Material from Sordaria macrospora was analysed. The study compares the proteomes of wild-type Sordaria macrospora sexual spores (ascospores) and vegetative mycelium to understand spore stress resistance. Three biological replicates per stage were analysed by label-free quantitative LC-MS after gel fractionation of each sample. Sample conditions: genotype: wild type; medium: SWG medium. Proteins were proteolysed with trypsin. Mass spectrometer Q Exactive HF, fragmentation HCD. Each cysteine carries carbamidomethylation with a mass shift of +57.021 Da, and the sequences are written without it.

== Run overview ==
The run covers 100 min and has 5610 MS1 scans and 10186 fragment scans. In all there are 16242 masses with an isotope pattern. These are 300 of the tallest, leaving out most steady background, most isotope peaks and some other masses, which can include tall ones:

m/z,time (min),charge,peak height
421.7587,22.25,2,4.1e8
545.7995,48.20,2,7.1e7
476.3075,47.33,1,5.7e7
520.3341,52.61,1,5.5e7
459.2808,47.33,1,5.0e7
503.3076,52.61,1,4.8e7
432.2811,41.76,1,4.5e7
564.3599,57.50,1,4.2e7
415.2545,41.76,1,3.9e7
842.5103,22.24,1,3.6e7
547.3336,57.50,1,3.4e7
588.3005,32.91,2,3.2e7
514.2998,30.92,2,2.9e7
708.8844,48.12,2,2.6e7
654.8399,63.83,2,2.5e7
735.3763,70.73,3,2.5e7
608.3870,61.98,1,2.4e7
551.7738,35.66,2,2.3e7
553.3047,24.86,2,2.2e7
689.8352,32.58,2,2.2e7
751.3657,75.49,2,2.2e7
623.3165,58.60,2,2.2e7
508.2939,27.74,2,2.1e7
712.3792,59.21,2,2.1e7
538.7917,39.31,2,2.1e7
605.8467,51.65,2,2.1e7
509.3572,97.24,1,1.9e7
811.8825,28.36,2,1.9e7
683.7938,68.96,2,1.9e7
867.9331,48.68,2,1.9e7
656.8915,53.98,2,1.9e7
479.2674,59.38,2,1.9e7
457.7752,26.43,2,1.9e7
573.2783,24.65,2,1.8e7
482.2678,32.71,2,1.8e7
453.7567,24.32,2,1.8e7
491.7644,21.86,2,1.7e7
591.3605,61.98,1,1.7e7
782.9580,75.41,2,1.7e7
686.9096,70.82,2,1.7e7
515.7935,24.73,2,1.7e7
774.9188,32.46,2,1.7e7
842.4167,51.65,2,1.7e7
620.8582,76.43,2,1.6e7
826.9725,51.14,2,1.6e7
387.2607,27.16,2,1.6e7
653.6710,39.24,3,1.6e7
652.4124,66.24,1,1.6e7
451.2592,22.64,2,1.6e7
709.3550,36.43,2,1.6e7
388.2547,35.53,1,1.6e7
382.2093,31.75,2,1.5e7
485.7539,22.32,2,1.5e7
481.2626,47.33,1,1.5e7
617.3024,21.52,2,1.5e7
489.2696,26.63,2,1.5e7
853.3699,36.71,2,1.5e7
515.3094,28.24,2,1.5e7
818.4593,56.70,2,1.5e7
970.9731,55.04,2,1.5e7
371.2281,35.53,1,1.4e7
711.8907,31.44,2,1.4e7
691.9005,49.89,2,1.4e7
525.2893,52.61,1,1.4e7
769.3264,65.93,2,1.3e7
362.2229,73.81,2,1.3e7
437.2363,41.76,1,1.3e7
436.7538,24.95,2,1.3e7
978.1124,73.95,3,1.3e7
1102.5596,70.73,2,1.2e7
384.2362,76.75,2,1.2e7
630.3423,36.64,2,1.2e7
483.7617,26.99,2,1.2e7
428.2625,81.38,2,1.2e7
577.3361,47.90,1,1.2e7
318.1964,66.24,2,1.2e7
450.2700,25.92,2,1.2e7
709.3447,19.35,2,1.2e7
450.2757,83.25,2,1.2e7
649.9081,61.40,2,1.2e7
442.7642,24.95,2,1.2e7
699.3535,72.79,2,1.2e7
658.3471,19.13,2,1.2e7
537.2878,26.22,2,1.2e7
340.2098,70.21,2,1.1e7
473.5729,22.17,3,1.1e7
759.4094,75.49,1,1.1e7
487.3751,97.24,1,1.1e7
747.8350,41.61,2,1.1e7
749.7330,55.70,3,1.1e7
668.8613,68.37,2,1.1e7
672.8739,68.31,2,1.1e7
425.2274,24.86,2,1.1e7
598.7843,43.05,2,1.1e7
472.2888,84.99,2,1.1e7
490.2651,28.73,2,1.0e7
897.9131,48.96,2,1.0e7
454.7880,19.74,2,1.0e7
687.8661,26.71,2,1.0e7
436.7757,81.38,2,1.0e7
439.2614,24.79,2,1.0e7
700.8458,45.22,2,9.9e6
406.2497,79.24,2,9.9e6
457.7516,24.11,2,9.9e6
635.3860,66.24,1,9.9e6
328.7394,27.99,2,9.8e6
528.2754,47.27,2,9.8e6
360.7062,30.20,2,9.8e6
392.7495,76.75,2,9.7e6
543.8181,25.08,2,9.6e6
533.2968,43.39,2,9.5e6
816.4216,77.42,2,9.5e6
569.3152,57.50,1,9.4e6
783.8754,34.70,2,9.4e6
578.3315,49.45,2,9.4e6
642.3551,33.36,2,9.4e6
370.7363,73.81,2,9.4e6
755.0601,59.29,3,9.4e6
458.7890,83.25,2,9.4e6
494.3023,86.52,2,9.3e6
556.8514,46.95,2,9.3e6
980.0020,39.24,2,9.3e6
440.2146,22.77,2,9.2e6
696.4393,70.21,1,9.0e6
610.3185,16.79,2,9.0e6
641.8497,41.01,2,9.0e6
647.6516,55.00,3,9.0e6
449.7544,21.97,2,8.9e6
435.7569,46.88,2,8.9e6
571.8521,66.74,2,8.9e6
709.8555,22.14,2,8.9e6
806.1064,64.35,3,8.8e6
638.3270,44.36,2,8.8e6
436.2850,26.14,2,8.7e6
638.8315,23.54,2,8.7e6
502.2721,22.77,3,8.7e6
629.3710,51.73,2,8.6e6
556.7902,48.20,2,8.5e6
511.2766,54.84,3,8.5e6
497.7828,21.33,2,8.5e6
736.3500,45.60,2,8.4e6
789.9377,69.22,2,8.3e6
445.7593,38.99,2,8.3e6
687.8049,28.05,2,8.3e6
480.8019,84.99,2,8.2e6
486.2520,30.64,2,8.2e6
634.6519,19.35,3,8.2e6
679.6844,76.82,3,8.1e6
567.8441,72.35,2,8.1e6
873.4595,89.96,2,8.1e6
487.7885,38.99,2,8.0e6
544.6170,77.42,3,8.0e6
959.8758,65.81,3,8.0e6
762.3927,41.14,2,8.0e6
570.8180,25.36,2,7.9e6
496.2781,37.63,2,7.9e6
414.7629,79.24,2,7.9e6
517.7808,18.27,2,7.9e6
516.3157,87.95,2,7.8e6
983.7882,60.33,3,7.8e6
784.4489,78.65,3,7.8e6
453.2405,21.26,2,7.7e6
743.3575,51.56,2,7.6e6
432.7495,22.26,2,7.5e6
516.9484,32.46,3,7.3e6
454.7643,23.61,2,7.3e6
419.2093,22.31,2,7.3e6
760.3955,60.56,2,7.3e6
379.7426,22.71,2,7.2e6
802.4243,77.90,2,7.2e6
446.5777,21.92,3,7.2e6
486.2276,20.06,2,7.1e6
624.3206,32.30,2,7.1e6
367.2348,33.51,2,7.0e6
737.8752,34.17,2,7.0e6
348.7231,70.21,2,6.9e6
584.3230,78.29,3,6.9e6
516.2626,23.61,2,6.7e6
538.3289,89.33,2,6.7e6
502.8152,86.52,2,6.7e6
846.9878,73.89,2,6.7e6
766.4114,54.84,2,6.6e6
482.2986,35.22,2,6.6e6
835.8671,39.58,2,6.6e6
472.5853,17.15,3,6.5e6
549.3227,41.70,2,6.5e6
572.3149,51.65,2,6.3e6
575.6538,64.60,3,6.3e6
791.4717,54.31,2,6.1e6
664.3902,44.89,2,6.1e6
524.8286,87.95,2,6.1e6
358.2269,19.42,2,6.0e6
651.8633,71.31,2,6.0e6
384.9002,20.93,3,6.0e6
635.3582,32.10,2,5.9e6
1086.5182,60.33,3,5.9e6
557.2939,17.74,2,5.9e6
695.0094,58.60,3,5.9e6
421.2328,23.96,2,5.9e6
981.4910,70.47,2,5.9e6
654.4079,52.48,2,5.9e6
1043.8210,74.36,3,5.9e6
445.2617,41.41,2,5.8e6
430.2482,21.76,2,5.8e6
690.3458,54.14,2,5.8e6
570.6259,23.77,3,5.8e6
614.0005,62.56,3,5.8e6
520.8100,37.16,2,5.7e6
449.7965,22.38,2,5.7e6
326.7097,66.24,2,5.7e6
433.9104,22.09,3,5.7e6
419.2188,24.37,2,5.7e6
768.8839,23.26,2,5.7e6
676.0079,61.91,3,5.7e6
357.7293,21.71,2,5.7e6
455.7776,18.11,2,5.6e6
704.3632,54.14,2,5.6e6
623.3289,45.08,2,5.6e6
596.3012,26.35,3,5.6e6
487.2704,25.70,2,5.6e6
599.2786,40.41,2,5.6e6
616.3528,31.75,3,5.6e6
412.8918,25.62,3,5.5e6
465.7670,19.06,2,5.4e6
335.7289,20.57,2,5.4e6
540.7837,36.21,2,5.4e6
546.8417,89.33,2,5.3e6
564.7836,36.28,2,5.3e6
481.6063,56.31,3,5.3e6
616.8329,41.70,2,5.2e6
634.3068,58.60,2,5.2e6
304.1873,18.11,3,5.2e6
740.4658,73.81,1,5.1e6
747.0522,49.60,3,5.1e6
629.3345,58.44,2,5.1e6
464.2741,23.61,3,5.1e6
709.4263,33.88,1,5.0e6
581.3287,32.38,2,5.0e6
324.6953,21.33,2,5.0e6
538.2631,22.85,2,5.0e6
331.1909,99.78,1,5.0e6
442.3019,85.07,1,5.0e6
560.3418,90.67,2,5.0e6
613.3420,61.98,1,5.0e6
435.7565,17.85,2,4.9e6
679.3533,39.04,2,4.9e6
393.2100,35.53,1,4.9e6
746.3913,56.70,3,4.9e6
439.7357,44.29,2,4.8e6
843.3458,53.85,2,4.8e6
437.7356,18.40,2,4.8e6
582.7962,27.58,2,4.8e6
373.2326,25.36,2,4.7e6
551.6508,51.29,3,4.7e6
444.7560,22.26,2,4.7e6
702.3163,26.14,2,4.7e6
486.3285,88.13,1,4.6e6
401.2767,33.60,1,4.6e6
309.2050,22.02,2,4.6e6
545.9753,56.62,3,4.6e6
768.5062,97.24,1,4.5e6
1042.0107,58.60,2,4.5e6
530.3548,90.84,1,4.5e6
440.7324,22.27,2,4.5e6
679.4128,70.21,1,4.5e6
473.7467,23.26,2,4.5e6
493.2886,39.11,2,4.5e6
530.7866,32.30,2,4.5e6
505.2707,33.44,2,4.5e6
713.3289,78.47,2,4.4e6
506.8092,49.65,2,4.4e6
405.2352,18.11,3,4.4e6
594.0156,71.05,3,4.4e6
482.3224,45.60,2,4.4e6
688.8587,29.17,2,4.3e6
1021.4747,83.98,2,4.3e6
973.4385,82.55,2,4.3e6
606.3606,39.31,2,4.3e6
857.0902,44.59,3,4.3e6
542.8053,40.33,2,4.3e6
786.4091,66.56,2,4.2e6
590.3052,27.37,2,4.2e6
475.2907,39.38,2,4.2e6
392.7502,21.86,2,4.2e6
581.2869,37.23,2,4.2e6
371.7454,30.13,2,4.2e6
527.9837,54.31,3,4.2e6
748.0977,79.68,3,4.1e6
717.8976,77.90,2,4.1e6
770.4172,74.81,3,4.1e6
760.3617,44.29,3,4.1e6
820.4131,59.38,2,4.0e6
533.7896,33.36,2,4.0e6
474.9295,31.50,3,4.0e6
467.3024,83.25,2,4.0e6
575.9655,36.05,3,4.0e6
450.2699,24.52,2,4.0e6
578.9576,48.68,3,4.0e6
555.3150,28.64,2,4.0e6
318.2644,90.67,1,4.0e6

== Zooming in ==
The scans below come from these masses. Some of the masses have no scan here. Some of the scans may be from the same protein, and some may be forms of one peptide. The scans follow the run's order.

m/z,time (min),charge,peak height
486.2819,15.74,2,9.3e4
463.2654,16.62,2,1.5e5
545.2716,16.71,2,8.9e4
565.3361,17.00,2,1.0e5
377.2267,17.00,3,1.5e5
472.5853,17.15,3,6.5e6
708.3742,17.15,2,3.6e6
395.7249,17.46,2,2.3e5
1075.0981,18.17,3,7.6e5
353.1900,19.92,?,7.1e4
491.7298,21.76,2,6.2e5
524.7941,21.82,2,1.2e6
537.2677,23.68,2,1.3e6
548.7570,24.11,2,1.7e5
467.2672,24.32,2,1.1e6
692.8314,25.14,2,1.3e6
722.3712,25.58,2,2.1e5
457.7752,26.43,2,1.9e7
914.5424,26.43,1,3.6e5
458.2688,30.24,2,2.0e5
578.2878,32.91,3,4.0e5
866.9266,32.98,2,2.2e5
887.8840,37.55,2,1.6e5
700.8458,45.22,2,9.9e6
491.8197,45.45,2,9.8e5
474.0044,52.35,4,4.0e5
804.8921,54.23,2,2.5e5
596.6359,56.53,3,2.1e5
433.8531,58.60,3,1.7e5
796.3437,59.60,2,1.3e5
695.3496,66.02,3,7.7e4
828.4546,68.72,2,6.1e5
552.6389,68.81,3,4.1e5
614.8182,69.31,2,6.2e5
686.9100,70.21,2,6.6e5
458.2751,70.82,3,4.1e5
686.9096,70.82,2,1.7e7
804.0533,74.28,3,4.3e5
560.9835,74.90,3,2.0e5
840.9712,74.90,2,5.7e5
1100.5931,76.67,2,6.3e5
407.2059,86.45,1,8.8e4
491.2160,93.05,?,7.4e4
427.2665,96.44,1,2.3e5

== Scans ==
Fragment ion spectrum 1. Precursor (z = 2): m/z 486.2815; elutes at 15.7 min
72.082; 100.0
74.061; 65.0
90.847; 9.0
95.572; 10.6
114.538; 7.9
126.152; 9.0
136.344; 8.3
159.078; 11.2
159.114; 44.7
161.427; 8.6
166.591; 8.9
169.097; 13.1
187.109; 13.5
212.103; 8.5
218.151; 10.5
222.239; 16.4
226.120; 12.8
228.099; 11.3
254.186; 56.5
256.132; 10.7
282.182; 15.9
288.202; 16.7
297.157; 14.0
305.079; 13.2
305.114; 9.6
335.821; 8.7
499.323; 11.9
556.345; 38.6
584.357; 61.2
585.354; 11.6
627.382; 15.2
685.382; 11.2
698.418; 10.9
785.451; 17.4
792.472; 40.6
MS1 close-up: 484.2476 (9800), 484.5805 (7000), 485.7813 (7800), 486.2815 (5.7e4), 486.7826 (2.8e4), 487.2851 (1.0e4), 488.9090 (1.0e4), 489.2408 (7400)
Candidate: VSSAAGPALAK (0.99)
Assignments: y2 at 218.151, y5 at 499.323, y6 at 556.345, y7 at 627.382, y8 at 698.418, y9 at 785.451, b2 at 187.109, b2-H2O at 169.097, b3-H2O at 256.132, a2 at 159.114, int AGP at 226.120, int PAL at 282.182, int AAGP at 297.157, Imm-V at 72.082

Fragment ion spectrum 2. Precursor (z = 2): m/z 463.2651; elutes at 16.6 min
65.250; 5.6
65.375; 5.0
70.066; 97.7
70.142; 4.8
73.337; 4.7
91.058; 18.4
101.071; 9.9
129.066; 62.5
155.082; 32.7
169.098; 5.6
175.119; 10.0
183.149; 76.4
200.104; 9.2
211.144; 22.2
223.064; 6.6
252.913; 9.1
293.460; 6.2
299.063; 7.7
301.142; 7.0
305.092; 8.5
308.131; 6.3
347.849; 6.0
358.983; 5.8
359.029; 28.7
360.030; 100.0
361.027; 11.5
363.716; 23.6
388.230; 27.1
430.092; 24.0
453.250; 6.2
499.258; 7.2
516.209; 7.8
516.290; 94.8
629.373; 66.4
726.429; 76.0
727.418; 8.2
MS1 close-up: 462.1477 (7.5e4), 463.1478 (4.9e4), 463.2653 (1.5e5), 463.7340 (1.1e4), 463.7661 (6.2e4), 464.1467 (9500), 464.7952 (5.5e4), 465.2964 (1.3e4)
Candidate: AGAPLQNVR (0.99)
Assignments: y1 at 175.119, y3 at 388.230, y4 at 516.290, y5 at 629.373, y6 at 726.429, y6++ at 363.716, b2 at 129.066, b3 at 200.104, y4-NH3 at 499.258, a2 at 101.071, int AP at 169.098, int PL-CO at 183.149, int PL at 211.144, Imm-P at 70.066

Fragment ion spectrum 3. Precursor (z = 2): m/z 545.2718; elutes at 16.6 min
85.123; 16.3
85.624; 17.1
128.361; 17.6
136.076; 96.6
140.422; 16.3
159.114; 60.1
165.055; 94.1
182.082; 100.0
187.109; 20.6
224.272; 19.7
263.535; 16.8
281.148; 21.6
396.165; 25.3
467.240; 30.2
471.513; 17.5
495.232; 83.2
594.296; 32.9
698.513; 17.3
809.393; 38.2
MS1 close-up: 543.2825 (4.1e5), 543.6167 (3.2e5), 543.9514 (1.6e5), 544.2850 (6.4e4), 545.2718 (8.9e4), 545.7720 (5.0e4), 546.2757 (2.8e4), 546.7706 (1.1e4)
Candidate: VSGGGHVSQVY (0.99)
Assignments: y1 at 182.082, y2 at 281.148, b2 at 187.109, b6 at 495.232, b7 at 594.296, b9 at 809.393, a2 at 159.114, a6 at 467.240, Imm-Y at 136.076

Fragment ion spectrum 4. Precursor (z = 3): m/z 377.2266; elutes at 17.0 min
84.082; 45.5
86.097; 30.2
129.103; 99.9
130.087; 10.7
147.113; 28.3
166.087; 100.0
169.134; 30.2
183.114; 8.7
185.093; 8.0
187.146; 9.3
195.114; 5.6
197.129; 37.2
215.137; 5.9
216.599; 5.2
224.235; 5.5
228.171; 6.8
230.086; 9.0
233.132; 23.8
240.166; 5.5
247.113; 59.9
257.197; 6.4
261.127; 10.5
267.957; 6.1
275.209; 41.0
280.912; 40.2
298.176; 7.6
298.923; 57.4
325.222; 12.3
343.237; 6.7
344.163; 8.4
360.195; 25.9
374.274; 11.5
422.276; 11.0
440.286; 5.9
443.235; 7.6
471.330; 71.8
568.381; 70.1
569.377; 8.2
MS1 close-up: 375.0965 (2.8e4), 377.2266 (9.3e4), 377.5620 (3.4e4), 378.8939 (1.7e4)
Candidate: VM[Oxidation]LTTPPVKK (0.99)
Assignments: y1 at 147.113, y2 at 275.209, y3 at 374.274, y4 at 471.330, y5 at 568.381, b2 at 247.113, b3 at 360.195, y1-H2O at 129.103, y1-NH3 at 130.087, y2-H2O at 257.197, b2-CH4SO at 183.114, b4-H2O at 443.235, int PVK at 325.222, int PPVK at 422.276, Imm-K-NH3 at 84.082, Imm-L/I at 86.097

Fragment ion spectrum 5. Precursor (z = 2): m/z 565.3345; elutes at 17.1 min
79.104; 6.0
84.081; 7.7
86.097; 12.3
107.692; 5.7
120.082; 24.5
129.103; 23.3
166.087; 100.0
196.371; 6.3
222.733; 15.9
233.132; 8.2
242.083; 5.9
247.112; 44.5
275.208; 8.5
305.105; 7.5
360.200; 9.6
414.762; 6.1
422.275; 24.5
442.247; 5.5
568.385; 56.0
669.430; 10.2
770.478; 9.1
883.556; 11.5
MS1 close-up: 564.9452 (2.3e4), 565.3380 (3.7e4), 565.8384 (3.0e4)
The same neutral mass as scan 4, at another charge and at about the same time. The peaks in common include scan 4's b2, b3, y2 and y5.
Candidate: VM[Oxidation]LTTPPVKK (0.90)
Assignments: y2 at 275.208, y5 at 568.385, y6 at 669.430, y7 at 770.478, y8 at 883.556, b2 at 247.112, b3 at 360.200, y1-H2O at 129.103, int PPVK at 422.275, Imm-K-NH3 at 84.081, Imm-L/I at 86.097

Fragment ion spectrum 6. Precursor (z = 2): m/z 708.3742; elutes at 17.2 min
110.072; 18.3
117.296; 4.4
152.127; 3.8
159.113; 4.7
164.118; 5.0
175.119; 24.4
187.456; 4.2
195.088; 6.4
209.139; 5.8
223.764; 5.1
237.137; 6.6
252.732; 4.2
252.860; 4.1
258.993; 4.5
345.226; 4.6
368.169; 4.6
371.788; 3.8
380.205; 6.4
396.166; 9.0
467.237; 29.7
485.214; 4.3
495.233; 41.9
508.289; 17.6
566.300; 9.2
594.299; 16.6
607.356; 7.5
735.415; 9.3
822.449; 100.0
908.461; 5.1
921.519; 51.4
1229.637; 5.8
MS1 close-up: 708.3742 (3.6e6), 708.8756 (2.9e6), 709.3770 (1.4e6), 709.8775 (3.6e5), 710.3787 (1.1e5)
Relative to scan 3, the neutral mass is about 326.20 Da heavier. Recurring here: scan 3's b6 and b7. Shifted by that mass: scan 3's y1 to 508.289 (y4 here), y2 to 607.356 (y5 here).
Candidate: VSGGGHVSQVYAVR (0.99)
Assignments: y1 at 175.119, y3 at 345.226, y4 at 508.289, y5 at 607.356, y6 at 735.415, y7 at 822.449, y8 at 921.519, y12 at 1229.637, b6 at 495.233, b7 at 594.299, b10 at 908.461, a2 at 159.113, a6 at 467.237, int GH at 195.088, int HV-CO at 209.139, int HV at 237.137, Imm-H at 110.072

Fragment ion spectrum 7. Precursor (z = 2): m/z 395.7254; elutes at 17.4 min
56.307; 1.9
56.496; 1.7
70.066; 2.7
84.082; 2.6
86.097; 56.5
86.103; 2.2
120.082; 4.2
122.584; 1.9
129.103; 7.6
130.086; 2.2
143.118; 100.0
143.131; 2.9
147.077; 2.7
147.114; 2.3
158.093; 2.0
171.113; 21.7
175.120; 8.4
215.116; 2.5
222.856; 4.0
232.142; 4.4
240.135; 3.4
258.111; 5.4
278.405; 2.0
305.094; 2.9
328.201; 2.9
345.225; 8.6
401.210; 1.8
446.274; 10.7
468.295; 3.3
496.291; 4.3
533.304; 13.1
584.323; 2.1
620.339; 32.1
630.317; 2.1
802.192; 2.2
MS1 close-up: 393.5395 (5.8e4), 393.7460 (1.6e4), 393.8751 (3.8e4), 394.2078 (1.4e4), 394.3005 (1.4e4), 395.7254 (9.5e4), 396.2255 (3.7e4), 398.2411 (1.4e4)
Candidate: GLSSTLGR (0.99)
Assignments: y1 at 175.120, y2 at 232.142, y3 at 345.225, y4 at 446.274, y5 at 533.304, y6 at 620.339, b2 at 171.113, y1-NH3 at 158.093, y2-NH3 at 215.116, y3-NH3 at 328.201, b3-H2O at 240.135, a2 at 143.118, Imm-L/I at 86.097

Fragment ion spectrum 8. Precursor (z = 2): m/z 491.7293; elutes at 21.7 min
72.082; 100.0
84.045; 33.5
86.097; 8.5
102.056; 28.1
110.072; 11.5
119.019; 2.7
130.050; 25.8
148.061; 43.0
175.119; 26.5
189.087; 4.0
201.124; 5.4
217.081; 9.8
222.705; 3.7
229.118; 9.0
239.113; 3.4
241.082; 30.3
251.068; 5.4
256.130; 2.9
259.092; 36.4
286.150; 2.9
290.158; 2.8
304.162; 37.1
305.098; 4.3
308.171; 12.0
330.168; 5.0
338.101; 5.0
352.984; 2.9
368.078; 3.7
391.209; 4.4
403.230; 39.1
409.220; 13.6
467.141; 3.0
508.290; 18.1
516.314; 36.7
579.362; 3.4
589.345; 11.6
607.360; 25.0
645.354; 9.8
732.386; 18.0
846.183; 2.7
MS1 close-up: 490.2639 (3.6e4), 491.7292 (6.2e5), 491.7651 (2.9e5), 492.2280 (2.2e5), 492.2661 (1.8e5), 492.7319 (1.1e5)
Candidate: not identified

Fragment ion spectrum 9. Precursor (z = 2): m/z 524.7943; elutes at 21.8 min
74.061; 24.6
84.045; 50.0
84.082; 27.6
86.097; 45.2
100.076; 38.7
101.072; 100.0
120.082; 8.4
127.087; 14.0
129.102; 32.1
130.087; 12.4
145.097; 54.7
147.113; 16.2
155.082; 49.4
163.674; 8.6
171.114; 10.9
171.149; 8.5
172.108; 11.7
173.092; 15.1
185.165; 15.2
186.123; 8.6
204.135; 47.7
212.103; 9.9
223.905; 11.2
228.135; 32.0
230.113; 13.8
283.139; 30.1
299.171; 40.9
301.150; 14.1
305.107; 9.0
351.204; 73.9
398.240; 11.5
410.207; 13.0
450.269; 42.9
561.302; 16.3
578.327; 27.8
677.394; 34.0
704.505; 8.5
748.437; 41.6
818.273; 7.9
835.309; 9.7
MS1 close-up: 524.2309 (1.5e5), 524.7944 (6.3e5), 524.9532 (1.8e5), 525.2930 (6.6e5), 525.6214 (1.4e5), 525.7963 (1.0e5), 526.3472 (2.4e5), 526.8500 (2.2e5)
Candidate: ATQAVQVFGK (0.99)
Assignments: y1 at 147.113, y2 at 204.135, y3 at 351.204, y4 at 450.269, y5 at 578.327, y6 at 677.394, y7 at 748.437, b2 at 173.092, b3 at 301.150, y1-H2O at 129.102, y1-NH3 at 130.087, y2-H2O at 186.123, y5-NH3 at 561.302, b2-H2O at 155.082, b3-H2O at 283.139, a2 at 145.097, int AV at 171.114, int TQ-H2O at 212.103, int VQ at 228.135, int TQ at 230.113, int QAV at 299.171, int AVQV at 398.240, Imm-T at 74.061, Imm-Q-NH3 at 84.045, Imm-K-NH3 at 84.082, Imm-Q at 101.072, Imm-F at 120.082

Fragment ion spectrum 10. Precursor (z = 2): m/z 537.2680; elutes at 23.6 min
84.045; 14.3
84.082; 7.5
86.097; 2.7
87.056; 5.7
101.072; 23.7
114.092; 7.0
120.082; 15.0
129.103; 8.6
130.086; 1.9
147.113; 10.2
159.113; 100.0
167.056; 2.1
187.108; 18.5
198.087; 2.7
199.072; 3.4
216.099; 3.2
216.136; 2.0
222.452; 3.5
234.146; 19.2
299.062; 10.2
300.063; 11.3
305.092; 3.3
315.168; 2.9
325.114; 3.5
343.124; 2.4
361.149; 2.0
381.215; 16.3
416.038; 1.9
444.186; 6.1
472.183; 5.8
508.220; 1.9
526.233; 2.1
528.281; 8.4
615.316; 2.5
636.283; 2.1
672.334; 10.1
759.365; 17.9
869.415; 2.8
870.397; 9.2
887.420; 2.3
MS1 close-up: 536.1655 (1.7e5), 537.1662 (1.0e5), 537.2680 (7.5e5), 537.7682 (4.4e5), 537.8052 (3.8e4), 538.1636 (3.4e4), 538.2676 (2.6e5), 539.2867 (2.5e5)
Candidate: SVQSGSFFSK (0.99)
Assignments: y1 at 147.113, y2 at 234.146, y3 at 381.215, y4 at 528.281, y5 at 615.316, y6 at 672.334, y7 at 759.365, y8 at 887.420, b2 at 187.108, b3 at 315.168, y1-H2O at 129.103, y1-NH3 at 130.086, y2-H2O at 216.136, y8-H2O at 869.415, y8-NH3 at 870.397, a2 at 159.113, int QS-H2O at 198.087, int QS at 216.099, Imm-Q-NH3 at 84.045, Imm-K-NH3 at 84.082, Imm-Q at 101.072, Imm-F at 120.082

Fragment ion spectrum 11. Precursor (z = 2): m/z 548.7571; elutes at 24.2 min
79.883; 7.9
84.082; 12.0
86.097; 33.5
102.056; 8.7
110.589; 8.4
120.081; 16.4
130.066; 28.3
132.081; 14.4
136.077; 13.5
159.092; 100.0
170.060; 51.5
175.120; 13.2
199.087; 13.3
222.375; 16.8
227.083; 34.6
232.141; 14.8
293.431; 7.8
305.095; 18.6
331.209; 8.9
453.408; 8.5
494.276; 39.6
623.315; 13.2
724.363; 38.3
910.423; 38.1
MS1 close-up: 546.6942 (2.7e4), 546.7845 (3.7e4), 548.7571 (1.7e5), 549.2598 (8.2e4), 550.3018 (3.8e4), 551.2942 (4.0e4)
Candidate: WGETEYVGR (0.99)
Assignments: y1 at 175.120, y2 at 232.141, y3 at 331.209, y4 at 494.276, y5 at 623.315, y6 at 724.363, y8 at 910.423, Imm-E at 102.056, Imm-Y at 136.077, Imm-W at 159.092

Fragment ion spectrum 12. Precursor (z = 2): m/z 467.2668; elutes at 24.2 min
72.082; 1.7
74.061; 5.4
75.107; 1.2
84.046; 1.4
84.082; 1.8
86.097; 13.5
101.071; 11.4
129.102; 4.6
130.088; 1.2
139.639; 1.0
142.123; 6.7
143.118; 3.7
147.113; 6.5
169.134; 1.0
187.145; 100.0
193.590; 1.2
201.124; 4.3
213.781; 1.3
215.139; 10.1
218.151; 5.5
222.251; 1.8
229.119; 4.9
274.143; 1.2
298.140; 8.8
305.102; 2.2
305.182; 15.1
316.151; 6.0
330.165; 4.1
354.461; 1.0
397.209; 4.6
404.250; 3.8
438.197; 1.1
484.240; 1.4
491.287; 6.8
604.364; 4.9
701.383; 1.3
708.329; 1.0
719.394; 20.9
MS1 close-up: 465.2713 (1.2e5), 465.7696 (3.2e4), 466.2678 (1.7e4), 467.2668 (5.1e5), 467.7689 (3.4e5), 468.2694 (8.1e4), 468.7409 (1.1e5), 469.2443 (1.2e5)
Candidate: TIDLSVSAK (0.99)
Assignments: y1 at 147.113, y2 at 218.151, y3 at 305.182, y4 at 404.250, y5 at 491.287, y6 at 604.364, y7 at 719.394, b2 at 215.139, b3 at 330.165, y1-H2O at 129.102, y1-NH3 at 130.088, y2-NH3 at 201.124, y7-H2O at 701.383, a1 at 74.061, a2 at 187.145, int ID at 229.119, int DLS-H2O at 298.140, int DLS at 316.151, Imm-V at 72.082, Imm-K-NH3 at 84.082, Imm-L/I at 86.097

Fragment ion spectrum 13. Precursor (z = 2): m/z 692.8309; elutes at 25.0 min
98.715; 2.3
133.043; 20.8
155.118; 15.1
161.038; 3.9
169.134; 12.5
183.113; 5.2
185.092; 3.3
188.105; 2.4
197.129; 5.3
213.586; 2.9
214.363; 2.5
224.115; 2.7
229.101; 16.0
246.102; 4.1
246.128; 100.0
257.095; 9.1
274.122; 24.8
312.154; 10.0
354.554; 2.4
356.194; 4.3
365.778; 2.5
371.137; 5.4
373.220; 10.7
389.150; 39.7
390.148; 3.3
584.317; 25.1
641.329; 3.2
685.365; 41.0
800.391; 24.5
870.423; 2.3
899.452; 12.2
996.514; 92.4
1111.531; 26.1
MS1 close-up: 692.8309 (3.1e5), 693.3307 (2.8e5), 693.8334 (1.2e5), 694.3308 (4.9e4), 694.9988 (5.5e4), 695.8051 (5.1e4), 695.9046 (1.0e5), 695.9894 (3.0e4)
Candidate: unidentified

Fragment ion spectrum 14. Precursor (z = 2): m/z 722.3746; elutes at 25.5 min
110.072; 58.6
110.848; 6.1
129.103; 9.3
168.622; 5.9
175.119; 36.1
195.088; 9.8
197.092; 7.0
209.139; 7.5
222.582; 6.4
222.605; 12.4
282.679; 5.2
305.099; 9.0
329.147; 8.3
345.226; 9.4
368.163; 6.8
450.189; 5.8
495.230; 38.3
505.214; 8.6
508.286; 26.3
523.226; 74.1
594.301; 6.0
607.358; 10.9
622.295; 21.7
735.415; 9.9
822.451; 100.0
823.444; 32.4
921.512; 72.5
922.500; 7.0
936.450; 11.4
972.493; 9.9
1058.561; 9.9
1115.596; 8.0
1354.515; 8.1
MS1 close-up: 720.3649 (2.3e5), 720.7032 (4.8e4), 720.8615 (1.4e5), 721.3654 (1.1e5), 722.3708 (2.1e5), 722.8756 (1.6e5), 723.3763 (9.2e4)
Relative to scan 6, the neutral mass is about 28.00 Da heavier. The peaks in common include scan 6's y1, y3, y4, y5, y6, y7 and y8. Moved by the same mass: that scan's b6 to 523.226, b7 to 622.295, b10 to 936.450.
Candidate: [Formyl]-VSGGGHVSQVYAVR (0.85)
Assignments: y1 at 175.119, y3 at 345.226, y4 at 508.286, y5 at 607.358, y6 at 735.415, y7 at 822.451, y8 at 921.512, y9 at 1058.561, y10 at 1115.596, b4 at 329.147, b6 at 523.226, b7 at 622.295, b10 at 936.450, b2-H2O at 197.092, b5-H2O at 368.163, b6-H2O at 505.214, a6 at 495.230, a7 at 594.301, int GH at 195.088, Imm-H at 110.072

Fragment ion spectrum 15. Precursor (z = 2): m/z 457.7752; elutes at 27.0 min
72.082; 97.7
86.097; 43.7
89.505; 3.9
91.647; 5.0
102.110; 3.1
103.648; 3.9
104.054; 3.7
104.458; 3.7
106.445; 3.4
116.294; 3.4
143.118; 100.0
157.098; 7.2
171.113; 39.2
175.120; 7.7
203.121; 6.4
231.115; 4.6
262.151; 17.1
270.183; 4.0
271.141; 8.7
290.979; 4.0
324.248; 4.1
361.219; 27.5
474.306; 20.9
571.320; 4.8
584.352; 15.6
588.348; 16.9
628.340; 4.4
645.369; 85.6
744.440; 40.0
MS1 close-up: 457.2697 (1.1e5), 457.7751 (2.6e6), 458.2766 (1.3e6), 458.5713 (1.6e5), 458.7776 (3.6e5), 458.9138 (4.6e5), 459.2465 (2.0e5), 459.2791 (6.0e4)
Candidate: GLVGNIVSR (0.99)
Assignments: y1 at 175.120, y2 at 262.151, y3 at 361.219, y4 at 474.306, y5 at 588.348, y6 at 645.369, y7 at 744.440, b2 at 171.113, b3 at 270.183, y5-NH3 at 571.320, y6-NH3 at 628.340, a2 at 143.118, int VG at 157.098, int VGN at 271.141, Imm-V at 72.082, Imm-L/I at 86.097

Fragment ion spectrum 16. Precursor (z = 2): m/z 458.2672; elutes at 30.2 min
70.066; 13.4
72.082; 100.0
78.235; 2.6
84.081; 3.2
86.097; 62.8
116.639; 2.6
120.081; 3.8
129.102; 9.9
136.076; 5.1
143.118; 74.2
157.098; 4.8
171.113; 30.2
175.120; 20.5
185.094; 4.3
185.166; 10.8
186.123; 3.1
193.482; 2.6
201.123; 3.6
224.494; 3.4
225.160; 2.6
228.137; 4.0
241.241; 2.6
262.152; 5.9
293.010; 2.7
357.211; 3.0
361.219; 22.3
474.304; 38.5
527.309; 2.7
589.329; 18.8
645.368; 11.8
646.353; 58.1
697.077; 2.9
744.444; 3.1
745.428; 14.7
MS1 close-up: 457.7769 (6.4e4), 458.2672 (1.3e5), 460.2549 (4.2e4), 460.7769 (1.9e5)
Against scan 15, this peptide measures about 0.98 Da heavier. The peaks in common include that scan's b2, y1, y2, y3 and y4. Moved by the same mass: scan 15's y5 to 589.329, y6 to 646.353, y7 to 745.428.
Candidate: GLVGN[Deamidated]IVSR (0.99)
Assignments: y1 at 175.120, y2 at 262.152, y3 at 361.219, y4 at 474.304, y5 at 589.329, y6 at 646.353, y7 at 745.428, b2 at 171.113, a2 at 143.118, int VG-CO at 129.102, int VG at 157.098, Imm-V at 72.082, Imm-L/I at 86.097

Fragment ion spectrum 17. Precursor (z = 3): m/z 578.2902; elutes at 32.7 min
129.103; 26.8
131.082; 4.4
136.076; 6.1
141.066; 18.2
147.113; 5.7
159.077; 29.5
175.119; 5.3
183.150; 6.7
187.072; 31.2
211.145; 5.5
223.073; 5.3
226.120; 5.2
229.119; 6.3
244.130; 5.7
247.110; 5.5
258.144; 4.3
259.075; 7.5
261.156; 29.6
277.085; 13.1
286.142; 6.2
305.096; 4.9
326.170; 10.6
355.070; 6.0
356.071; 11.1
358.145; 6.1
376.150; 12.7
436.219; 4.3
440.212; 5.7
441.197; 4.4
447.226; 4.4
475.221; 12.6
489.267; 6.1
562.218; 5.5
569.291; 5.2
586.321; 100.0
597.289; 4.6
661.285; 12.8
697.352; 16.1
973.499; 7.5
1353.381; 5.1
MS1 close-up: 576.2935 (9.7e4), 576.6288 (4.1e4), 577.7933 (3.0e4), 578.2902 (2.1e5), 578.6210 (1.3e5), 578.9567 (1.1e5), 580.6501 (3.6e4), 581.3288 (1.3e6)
Candidate: GEVEM[Oxidation]VVTSAQPLDNK (0.99)
Assignments: y1 at 147.113, y2 at 261.156, y2++ at 131.082, y4 at 489.267, y5 at 586.321, y9 at 973.499, b2 at 187.072, b3 at 286.142, b5 at 562.218, b6 at 661.285, y1-H2O at 129.103, y2-NH3 at 244.130, y5-NH3 at 569.291, y6-NH3 at 697.352, b6-CH4SO at 597.289, a2 at 159.077, a3 at 258.144, int PL-CO at 183.150, int PL at 211.145, int QP at 226.120, int EV at 229.119, int M[Oxidation]V at 247.110, int EM[Oxidation]-H2O at 259.075, int EM[Oxidation] at 277.085, int PLD at 326.170, int PLDN at 440.212, int M[Oxidation]VVT at 447.226, int VEM[Oxidation]V at 475.221

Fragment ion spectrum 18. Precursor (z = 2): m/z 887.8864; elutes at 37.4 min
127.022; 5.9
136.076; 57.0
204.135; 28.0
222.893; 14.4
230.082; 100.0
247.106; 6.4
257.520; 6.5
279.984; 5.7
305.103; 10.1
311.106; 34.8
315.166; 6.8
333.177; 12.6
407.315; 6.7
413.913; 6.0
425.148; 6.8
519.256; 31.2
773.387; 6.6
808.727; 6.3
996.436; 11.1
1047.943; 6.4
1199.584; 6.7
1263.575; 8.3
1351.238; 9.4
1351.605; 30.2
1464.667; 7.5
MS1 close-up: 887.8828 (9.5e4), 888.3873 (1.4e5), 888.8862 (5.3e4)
Candidate: YM[Oxidation]NSGPICAM[Oxidation]VWEGK (0.99)
Assignments: y2 at 204.135, y3 at 333.177, y4 at 519.256, y8 at 996.436, y11 at 1263.575, y13 at 1464.667, b2 at 311.106, b3 at 425.148, y3-H2O at 315.166, y11-CH4SO at 1199.584, b2-CH4SO at 247.106, Imm-Y at 136.076

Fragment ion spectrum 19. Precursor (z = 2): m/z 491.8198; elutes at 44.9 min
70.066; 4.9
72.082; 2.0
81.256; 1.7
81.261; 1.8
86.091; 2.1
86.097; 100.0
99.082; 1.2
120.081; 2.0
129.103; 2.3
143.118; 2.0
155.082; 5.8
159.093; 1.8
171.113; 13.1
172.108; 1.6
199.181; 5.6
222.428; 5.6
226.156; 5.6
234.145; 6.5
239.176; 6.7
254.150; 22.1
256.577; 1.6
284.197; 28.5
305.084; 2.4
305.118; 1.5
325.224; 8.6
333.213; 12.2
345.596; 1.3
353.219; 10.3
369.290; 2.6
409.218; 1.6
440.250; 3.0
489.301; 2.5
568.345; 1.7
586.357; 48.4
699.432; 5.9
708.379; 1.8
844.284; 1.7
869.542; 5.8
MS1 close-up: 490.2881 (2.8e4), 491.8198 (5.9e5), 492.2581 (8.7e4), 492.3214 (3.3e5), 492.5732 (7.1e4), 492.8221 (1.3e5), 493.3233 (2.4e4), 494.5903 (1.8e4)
Candidate: LGLLPGVVSK (0.99)
Assignments: y2 at 234.145, y3 at 333.213, y5 at 489.301, y6 at 586.357, y7 at 699.432, y9 at 869.542, b2 at 171.113, b3 at 284.197, y1-H2O at 129.103, y6-H2O at 568.345, a2 at 143.118, int PG at 155.082, int PGV at 254.150, int PGVV at 353.219, int PGVVS at 440.250, Imm-P at 70.066, Imm-V at 72.082, Imm-L/I at 86.097

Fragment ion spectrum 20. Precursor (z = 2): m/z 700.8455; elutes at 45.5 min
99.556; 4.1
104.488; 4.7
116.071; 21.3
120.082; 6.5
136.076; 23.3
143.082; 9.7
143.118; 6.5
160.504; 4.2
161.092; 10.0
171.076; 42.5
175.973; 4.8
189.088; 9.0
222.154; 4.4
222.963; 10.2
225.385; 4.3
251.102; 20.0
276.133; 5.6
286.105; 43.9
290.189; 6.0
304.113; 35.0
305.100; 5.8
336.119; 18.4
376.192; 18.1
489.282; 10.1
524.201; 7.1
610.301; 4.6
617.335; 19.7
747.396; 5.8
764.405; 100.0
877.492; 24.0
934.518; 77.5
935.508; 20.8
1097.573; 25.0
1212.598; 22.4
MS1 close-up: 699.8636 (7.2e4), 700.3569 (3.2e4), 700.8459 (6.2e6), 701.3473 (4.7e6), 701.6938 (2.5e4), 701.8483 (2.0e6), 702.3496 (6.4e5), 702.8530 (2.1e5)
Candidate: STDSTSPHVGSAVR (0.60)
Assignments: y5 at 489.282, y11 at 1097.573, y12 at 1212.598, b2 at 189.088, b3 at 304.113, b2-H2O at 171.076, b3-H2O at 286.105, a2 at 161.092

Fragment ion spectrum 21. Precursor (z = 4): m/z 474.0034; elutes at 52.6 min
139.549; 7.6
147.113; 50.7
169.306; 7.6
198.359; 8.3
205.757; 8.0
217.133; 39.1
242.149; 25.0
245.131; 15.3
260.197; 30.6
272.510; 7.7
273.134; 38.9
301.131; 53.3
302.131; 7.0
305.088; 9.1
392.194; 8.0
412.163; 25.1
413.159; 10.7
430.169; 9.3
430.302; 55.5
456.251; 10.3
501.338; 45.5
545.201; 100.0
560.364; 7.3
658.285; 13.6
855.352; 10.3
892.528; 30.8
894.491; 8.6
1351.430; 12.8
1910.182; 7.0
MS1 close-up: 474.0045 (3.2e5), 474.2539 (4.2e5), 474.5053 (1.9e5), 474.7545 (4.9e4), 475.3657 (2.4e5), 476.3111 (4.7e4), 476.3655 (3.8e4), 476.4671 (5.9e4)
Candidate: HYEDLNTKPFFAGLIK (0.99)
Assignments: y1 at 147.113, y2 at 260.197, y4 at 430.302, y5 at 501.338, y8 at 892.528, b2 at 301.131, b3 at 430.169, b4 at 545.201, b5 at 658.285, b3-H2O at 412.163, b7-H2O at 855.352, a2 at 273.134, int PF-CO at 217.133, int AGL at 242.149, int PF at 245.131, int PFF at 392.194

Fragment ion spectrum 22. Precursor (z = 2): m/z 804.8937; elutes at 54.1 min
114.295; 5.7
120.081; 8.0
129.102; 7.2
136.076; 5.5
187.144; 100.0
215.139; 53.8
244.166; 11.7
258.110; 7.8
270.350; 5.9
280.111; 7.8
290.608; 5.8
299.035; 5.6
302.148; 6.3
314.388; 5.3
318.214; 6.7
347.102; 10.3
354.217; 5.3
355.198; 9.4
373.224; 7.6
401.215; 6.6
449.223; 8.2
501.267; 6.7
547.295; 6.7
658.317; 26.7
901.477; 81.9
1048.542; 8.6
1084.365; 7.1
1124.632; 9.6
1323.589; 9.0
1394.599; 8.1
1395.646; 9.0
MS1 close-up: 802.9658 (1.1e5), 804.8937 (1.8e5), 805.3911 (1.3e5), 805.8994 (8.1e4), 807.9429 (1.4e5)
Candidate: TLADCFPGFVEQPK (0.90)
Assignments: y2 at 244.166, y4 at 501.267, y8 at 901.477, y9 at 1048.542, y11 at 1323.589, b2 at 215.139, y1-H2O at 129.102, y3-NH3 at 355.198, a2 at 187.144, int EQ at 258.110, int FPG at 302.148, int ADC at 347.102, int PGFVEQ at 658.317, Imm-F at 120.081

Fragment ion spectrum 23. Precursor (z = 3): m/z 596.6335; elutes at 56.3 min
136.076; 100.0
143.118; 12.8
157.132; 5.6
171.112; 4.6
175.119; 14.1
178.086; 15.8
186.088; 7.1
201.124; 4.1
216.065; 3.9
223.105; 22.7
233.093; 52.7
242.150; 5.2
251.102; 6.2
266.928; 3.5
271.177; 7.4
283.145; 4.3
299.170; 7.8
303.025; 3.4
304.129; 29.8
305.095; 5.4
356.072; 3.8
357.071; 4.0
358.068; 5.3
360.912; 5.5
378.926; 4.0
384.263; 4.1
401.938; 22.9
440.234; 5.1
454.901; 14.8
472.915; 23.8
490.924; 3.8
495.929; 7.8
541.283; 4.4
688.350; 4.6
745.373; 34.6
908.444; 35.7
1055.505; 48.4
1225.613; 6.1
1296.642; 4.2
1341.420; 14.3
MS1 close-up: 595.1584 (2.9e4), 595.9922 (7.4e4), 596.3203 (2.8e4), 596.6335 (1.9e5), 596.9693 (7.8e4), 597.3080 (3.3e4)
Candidate: YSALGAGIFYGFTHQR (0.99)
Assignments: y1 at 175.119, y3 at 440.234, y4 at 541.283, y5 at 688.350, y6 at 745.373, y7 at 908.444, y8 at 1055.505, y10 at 1225.613, y11 at 1296.642, b2 at 251.102, b2-H2O at 233.093, b3-H2O at 304.129, a2 at 223.105, int LG-CO at 143.118, int LG at 171.112, int GAG at 186.088, int ALG at 242.150, int LGAG at 299.170, Imm-Y at 136.076

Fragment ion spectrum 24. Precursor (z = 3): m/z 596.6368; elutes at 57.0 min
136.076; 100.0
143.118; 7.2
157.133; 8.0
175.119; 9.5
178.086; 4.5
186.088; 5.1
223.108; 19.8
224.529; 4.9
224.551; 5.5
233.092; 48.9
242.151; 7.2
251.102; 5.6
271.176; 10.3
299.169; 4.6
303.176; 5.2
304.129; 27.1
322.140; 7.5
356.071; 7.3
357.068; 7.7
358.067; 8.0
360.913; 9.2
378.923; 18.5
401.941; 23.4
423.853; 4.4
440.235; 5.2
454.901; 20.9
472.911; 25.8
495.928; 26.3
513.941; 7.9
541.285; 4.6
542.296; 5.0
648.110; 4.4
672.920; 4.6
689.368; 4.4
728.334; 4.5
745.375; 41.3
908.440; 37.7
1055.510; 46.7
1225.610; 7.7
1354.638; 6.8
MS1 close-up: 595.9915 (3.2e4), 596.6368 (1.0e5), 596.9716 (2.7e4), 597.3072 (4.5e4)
The same precursor as scan 23. The peaks in common include scan 23's b2, y1, y3, y4, y6, y7, y8 and y10.
Candidate: YSALGAGIFYGFTHQR (0.99)
Assignments: y1 at 175.119, y2 at 303.176, y3 at 440.235, y4 at 541.285, y6 at 745.375, y7 at 908.440, y8 at 1055.510, y10 at 1225.610, b2 at 251.102, b3 at 322.140, b2-H2O at 233.092, b3-H2O at 304.129, a2 at 223.108, int GAG at 186.088, int ALG at 242.151, int LGAG at 299.169, Imm-Y at 136.076

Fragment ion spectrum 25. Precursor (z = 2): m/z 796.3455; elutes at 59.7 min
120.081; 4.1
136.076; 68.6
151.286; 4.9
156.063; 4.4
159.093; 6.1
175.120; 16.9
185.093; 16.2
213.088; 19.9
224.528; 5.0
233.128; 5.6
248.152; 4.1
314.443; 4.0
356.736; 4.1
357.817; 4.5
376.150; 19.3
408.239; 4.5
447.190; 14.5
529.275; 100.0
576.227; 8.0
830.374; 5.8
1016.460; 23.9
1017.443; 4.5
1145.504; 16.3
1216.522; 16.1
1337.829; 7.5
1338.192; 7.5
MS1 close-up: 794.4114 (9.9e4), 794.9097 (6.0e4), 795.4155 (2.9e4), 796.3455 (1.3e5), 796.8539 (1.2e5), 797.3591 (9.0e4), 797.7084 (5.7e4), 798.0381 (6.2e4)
Candidate: DPYAEWWDPQER (0.99)
Assignments: y1 at 175.120, y4 at 529.275, y6 at 830.374, y7 at 1016.460, y8 at 1145.504, y9 at 1216.522, b2 at 213.088, b3 at 376.150, b4 at 447.190, b5 at 576.227, a2 at 185.093, Imm-Y at 136.076, Imm-W at 159.093

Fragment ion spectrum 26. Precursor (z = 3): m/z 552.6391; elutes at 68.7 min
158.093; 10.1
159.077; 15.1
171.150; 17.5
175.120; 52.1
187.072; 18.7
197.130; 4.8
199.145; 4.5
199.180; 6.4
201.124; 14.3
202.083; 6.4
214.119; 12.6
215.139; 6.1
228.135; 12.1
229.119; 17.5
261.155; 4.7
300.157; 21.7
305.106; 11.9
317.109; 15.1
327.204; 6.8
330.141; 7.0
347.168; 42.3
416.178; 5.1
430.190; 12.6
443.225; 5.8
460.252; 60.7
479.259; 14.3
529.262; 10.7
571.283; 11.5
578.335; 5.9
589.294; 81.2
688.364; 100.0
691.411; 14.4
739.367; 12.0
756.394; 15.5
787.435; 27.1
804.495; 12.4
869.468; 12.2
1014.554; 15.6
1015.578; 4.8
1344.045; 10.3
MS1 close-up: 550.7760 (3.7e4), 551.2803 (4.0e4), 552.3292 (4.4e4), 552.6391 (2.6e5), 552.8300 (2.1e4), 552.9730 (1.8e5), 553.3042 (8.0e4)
Candidate: VNSDIIGGLVVEIGDR (0.99)
Assignments: y1 at 175.120, y3 at 347.168, y4 at 460.252, y5 at 589.294, y6 at 688.364, y7 at 787.435, y10 at 1014.554, b2 at 214.119, b4 at 416.178, b5 at 529.262, b8 at 756.394, b9 at 869.468, y1-NH3 at 158.093, y3-NH3 at 330.141, y4-NH3 at 443.225, y5-H2O at 571.283, b8-NH3 at 739.367, int VV-CO at 171.150, int VV at 199.145, int DI-CO at 201.124, int NS at 202.083, int IGG at 228.135, int DI at 229.119, int EIG at 300.157, int NSD at 317.109, int GGLV at 327.204, int NSDI at 430.190

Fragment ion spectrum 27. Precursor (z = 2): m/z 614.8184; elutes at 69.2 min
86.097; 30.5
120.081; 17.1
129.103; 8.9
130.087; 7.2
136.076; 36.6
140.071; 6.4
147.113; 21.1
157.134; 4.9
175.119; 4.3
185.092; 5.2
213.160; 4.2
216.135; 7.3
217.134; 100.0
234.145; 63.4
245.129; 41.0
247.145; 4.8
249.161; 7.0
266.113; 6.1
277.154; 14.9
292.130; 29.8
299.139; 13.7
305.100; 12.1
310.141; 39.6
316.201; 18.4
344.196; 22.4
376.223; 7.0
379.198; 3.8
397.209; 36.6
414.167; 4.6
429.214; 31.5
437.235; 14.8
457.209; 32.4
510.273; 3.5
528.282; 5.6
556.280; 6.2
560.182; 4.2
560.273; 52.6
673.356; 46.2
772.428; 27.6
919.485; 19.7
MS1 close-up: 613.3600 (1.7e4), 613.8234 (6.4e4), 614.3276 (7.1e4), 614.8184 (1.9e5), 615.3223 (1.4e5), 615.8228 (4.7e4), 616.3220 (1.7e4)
Candidate: [Gln->pyro-Glu]-QTPFVIYYSK (0.99)
Assignments: y1 at 147.113, y2 at 234.145, y3 at 397.209, y4 at 560.273, y5 at 673.356, y6 at 772.428, y7 at 919.485, b3 at 310.141, b4 at 457.209, b5 at 556.280, y1-H2O at 129.103, y1-NH3 at 130.087, y2-H2O at 216.135, y3-H2O at 379.198, b3-H2O at 292.130, a2 at 185.092, a4 at 429.214, a5 at 528.282, int VI at 213.160, int PF-CO at 217.134, int PF at 245.129, int FV at 247.145, int IY-CO at 249.161, int IY at 277.154, int PFV at 344.196, int VIY at 376.223, int YYS at 414.167, Imm-L/I at 86.097, Imm-F at 120.081, Imm-Y at 136.076

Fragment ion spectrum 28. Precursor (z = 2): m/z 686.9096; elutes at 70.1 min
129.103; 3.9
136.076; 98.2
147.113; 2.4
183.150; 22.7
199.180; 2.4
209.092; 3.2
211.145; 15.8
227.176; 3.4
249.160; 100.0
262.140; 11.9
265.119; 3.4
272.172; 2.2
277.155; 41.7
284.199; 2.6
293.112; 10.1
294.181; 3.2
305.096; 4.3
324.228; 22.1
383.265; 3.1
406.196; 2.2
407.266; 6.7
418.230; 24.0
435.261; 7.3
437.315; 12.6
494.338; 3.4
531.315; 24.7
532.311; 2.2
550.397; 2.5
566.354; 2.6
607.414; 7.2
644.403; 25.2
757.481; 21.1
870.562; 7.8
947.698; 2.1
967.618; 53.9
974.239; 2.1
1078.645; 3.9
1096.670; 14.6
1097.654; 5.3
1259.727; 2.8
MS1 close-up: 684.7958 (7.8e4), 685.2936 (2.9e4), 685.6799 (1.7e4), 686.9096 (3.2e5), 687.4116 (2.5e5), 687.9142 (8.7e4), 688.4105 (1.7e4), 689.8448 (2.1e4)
Candidate: LYEPILLLGVDK (0.99)
Assignments: y1 at 147.113, y2 at 262.140, y4 at 418.230, y5 at 531.315, y6 at 644.403, y7 at 757.481, y8 at 870.562, y9 at 967.618, y10 at 1096.670, y11 at 1259.727, b2 at 277.155, b3 at 406.196, y1-H2O at 129.103, y10-H2O at 1078.645, a2 at 249.160, int PI-CO at 183.150, int IL-CO at 199.180, int PI at 211.145, int IL at 227.176, int YE-CO at 265.119, int LLG at 284.199, int YE at 293.112, int PIL at 324.228, int LLGV at 383.265, int PILL at 437.315, int PILLL at 550.397, Imm-Y at 136.076

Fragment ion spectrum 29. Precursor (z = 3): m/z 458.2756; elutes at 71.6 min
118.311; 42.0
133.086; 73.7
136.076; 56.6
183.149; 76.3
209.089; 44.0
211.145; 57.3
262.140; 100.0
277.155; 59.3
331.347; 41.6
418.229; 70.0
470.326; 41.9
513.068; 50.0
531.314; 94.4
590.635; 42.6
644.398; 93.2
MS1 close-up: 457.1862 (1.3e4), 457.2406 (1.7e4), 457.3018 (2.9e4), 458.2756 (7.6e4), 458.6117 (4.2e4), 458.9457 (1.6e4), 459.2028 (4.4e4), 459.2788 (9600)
The same neutral mass as scan 28, at another charge. Shared peaks include that scan's b2, y2, y4, y5 and y6.
Candidate: LYEPILLLGVDK (0.90)
Assignments: y2 at 262.140, y4 at 418.229, y5 at 531.314, y6 at 644.398, b2 at 277.155, int PI-CO at 183.149, int PI at 211.145, Imm-Y at 136.076

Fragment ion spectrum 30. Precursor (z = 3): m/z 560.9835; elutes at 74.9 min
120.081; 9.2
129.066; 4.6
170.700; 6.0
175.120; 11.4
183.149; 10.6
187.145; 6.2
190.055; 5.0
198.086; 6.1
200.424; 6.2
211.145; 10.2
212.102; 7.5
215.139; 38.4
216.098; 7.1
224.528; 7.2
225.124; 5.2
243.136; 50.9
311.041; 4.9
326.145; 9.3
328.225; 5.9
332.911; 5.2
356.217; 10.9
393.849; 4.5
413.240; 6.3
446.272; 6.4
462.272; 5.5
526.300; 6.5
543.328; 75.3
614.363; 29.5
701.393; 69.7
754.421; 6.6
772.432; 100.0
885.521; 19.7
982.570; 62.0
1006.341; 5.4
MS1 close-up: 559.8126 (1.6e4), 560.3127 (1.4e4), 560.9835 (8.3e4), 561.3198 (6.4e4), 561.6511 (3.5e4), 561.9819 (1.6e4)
Candidate: [Formyl]-TILGATNPLASAPGTIR (0.85)
Assignments: y1 at 175.120, y4 at 446.272, y5 at 543.328, y6 at 614.363, y7 at 701.393, y8 at 772.432, y9 at 885.521, y10 at 982.570, b2 at 243.136, b3 at 356.217, b4 at 413.240, y5-NH3 at 526.300, y8-H2O at 754.421, b2-H2O at 225.124, a2 at 215.139, a3 at 328.225, int GA at 129.066, int PL-CO at 183.149, int TN-H2O at 198.086, int PL at 211.145, int NP at 212.102, int TN at 216.098

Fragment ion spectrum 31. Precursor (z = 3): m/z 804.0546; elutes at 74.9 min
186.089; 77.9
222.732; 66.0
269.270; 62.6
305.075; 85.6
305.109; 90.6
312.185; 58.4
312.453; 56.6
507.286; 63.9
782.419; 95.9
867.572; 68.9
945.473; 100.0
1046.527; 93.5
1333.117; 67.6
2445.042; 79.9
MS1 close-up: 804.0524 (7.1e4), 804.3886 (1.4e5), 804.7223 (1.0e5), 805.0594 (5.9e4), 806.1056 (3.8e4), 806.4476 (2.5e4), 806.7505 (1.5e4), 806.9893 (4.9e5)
Candidate: GQSM[Oxidation]TPPSVSTFQTYFQNFVK (0.90)
Assignments: y4 at 507.286, y6 at 782.419, y7 at 945.473, y8 at 1046.527, b2 at 186.089

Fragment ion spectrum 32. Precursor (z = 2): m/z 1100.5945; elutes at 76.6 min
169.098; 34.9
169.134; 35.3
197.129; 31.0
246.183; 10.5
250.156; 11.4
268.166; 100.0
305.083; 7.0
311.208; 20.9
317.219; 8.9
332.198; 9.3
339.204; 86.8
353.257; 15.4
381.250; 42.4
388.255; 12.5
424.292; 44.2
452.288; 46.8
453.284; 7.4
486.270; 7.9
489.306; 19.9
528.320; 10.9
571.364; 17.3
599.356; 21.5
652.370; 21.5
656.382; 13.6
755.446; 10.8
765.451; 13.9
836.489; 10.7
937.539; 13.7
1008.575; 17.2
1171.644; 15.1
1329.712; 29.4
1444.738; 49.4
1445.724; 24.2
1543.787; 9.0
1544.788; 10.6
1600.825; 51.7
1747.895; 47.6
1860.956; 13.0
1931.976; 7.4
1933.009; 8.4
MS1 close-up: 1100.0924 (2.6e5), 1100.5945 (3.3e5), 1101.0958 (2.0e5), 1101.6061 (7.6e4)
Candidate: APVALFGVDGTYATALYTAAVK as its M+1 isotope (0.99)
Assignments: y2 at 246.183, y3 at 317.219, y4 at 388.255, y5 at 489.306, y6 at 652.370, y7 at 765.451, y8 at 836.489, y9 at 937.539, y10 at 1008.575, y11 at 1171.644, y13 at 1329.712, y14 at 1444.738, y16 at 1600.825, y17 at 1747.895, b2 at 169.098, b3 at 268.166, b4 at 339.204, b5 at 452.288, b6 at 599.356, b7 at 656.382, b8 at 755.446, b3-H2O at 250.156, a4 at 311.208, a5 at 424.292, a6 at 571.364, int PV-CO at 169.134, int PV at 197.129, int ALF at 332.198, int PVAL at 381.250, int PVALF at 528.320

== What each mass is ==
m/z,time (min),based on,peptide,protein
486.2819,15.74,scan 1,VSSAAGPALAK,Uncharacterized protein (A0A8S8ZUZ6)
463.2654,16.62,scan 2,AGAPLQNVR,Uncharacterized protein (A0A8S8ZUZ6)
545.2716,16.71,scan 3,VSGGGHVSQVY,40S ribosomal protein S16 (A0A8S8ZN42)
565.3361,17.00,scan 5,VM[Oxidation]LTTPPVKK,Uncharacterized protein (A0A8S8ZSX0)
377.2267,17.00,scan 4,VM[Oxidation]LTTPPVKK,Uncharacterized protein (A0A8S8ZSX0)
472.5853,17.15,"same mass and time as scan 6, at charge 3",VSGGGHVSQVYAVR,40S ribosomal protein S16 (A0A8S8ZN42)
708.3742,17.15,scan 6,VSGGGHVSQVYAVR,40S ribosomal protein S16 (A0A8S8ZN42)
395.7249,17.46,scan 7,GLSSTLGR,Uncharacterized protein (A0A8S8ZUZ6)
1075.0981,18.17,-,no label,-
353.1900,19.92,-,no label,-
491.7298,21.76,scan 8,no label,-
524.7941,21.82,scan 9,ATQAVQVFGK,40S ribosomal protein S16 (A0A8S8ZN42)
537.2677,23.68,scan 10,SVQSGSFFSK,Uncharacterized protein (A0A8S8ZUZ6)
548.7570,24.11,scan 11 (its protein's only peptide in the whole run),WGETEYVGR,Sm protein F (A0A8S8ZX96) (rests on one peptide)
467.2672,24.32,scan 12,TIDLSVSAK,"ATP synthase subunit 5, mitochondrial (A0A8S8ZVN6)"
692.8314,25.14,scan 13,no label,-
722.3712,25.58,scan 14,[Formyl]-VSGGGHVSQVYAVR,40S ribosomal protein S16 (A0A8S8ZN42)
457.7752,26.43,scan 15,GLVGNIVSR,Nucleoside diphosphate kinase (A0A8S8ZKY4)
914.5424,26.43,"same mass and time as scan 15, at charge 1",GLVGNIVSR,Nucleoside diphosphate kinase (A0A8S8ZKY4)
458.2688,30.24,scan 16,GLVGN[Deamidated]IVSR,Nucleoside diphosphate kinase (A0A8S8ZKY4)
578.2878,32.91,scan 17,GEVEM[Oxidation]VVTSAQPLDNK,"ATP synthase subunit 5, mitochondrial (A0A8S8ZVN6)"
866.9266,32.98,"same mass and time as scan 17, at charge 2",GEVEM[Oxidation]VVTSAQPLDNK,"ATP synthase subunit 5, mitochondrial (A0A8S8ZVN6)"
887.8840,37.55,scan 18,YM[Oxidation]NSGPICAM[Oxidation]VWEGK,Nucleoside diphosphate kinase (A0A8S8ZKY4)
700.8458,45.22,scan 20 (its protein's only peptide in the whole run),STDSTSPHVGSAVR (uncertain),"Uncharacterized protein (A0A8S8ZUC1), if the peptide is right (rests on one peptide)"
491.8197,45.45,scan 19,LGLLPGVVSK,"ATP synthase subunit 5, mitochondrial (A0A8S8ZVN6)"
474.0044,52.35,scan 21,HYEDLNTKPFFAGLIK,Nucleoside diphosphate kinase (A0A8S8ZKY4)
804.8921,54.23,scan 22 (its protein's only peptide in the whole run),TLADCFPGFVEQPK,DUF1909-domain-containing protein (A0A8S8ZRR1) (rests on one peptide)
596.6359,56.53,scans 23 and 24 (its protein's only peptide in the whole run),YSALGAGIFYGFTHQR,"ATP synthase F(0) complex subunit e, mitochondrial (A0A8S9A4Z9) (rests on one peptide)"
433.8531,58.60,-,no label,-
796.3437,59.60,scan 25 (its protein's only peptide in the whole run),DPYAEWWDPQER,NADH:ubiquinone oxidoreductase 20.1kD subunit (A0A8S8ZCA4) (rests on one peptide)
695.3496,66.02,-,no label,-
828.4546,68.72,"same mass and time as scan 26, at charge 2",VNSDIIGGLVVEIGDR,"ATP synthase subunit 5, mitochondrial (A0A8S8ZVN6)"
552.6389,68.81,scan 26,VNSDIIGGLVVEIGDR,"ATP synthase subunit 5, mitochondrial (A0A8S8ZVN6)"
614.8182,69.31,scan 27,[Gln->pyro-Glu]-QTPFVIYYSK,Uncharacterized protein (A0A8S8ZUZ6)
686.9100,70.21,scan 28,LYEPILLLGVDK,40S ribosomal protein S16 (A0A8S8ZN42)
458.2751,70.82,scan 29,LYEPILLLGVDK,40S ribosomal protein S16 (A0A8S8ZN42)
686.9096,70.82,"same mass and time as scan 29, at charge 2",LYEPILLLGVDK,40S ribosomal protein S16 (A0A8S8ZN42)
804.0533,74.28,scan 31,GQSM[Oxidation]TPPSVSTFQTYFQNFVK,Uncharacterized protein (A0A8S8ZUZ6)
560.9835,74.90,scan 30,[Formyl]-TILGATNPLASAPGTIR,Nucleoside diphosphate kinase (A0A8S8ZKY4)
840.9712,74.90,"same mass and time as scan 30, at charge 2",[Formyl]-TILGATNPLASAPGTIR,Nucleoside diphosphate kinase (A0A8S8ZKY4)
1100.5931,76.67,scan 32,APVALFGVDGTYATALYTAAVK as its M+1 isotope,"ATP synthase subunit 5, mitochondrial (A0A8S8ZVN6)"
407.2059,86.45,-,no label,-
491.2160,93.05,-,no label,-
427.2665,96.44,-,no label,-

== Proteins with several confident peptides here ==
- Scans 1, 2, 7, 10, 27 and 31: 6 peptides of Uncharacterized protein (SMACR_01327, A0A8S8ZUZ6). These scans cover residues 201-211, 215-222, 237-246 and 258-297 of its 341 residues.
- Scans 3, 6, 9, 14, 28 and 29: 4 peptides of 40S ribosomal protein S16 (SMACR_04917, A0A8S8ZN42). These scans cover residues 2-11, 47-58 and 68-81 of its 98 residues.
- Scans 12, 17, 19, 26 and 32: 5 peptides of ATP synthase subunit 5, mitochondrial (SMACR_02347, A0A8S8ZVN6). These scans cover residues 32-53, 122-131, 141-156 and 183-207 of its 219 residues.
- Scans 15, 16, 18, 21 and 30: 4 peptides of Nucleoside diphosphate kinase (SMACR_04392, A0A8S8ZKY4). These scans cover residues 145-153, 177-207 and 215-231 of its 278 residues.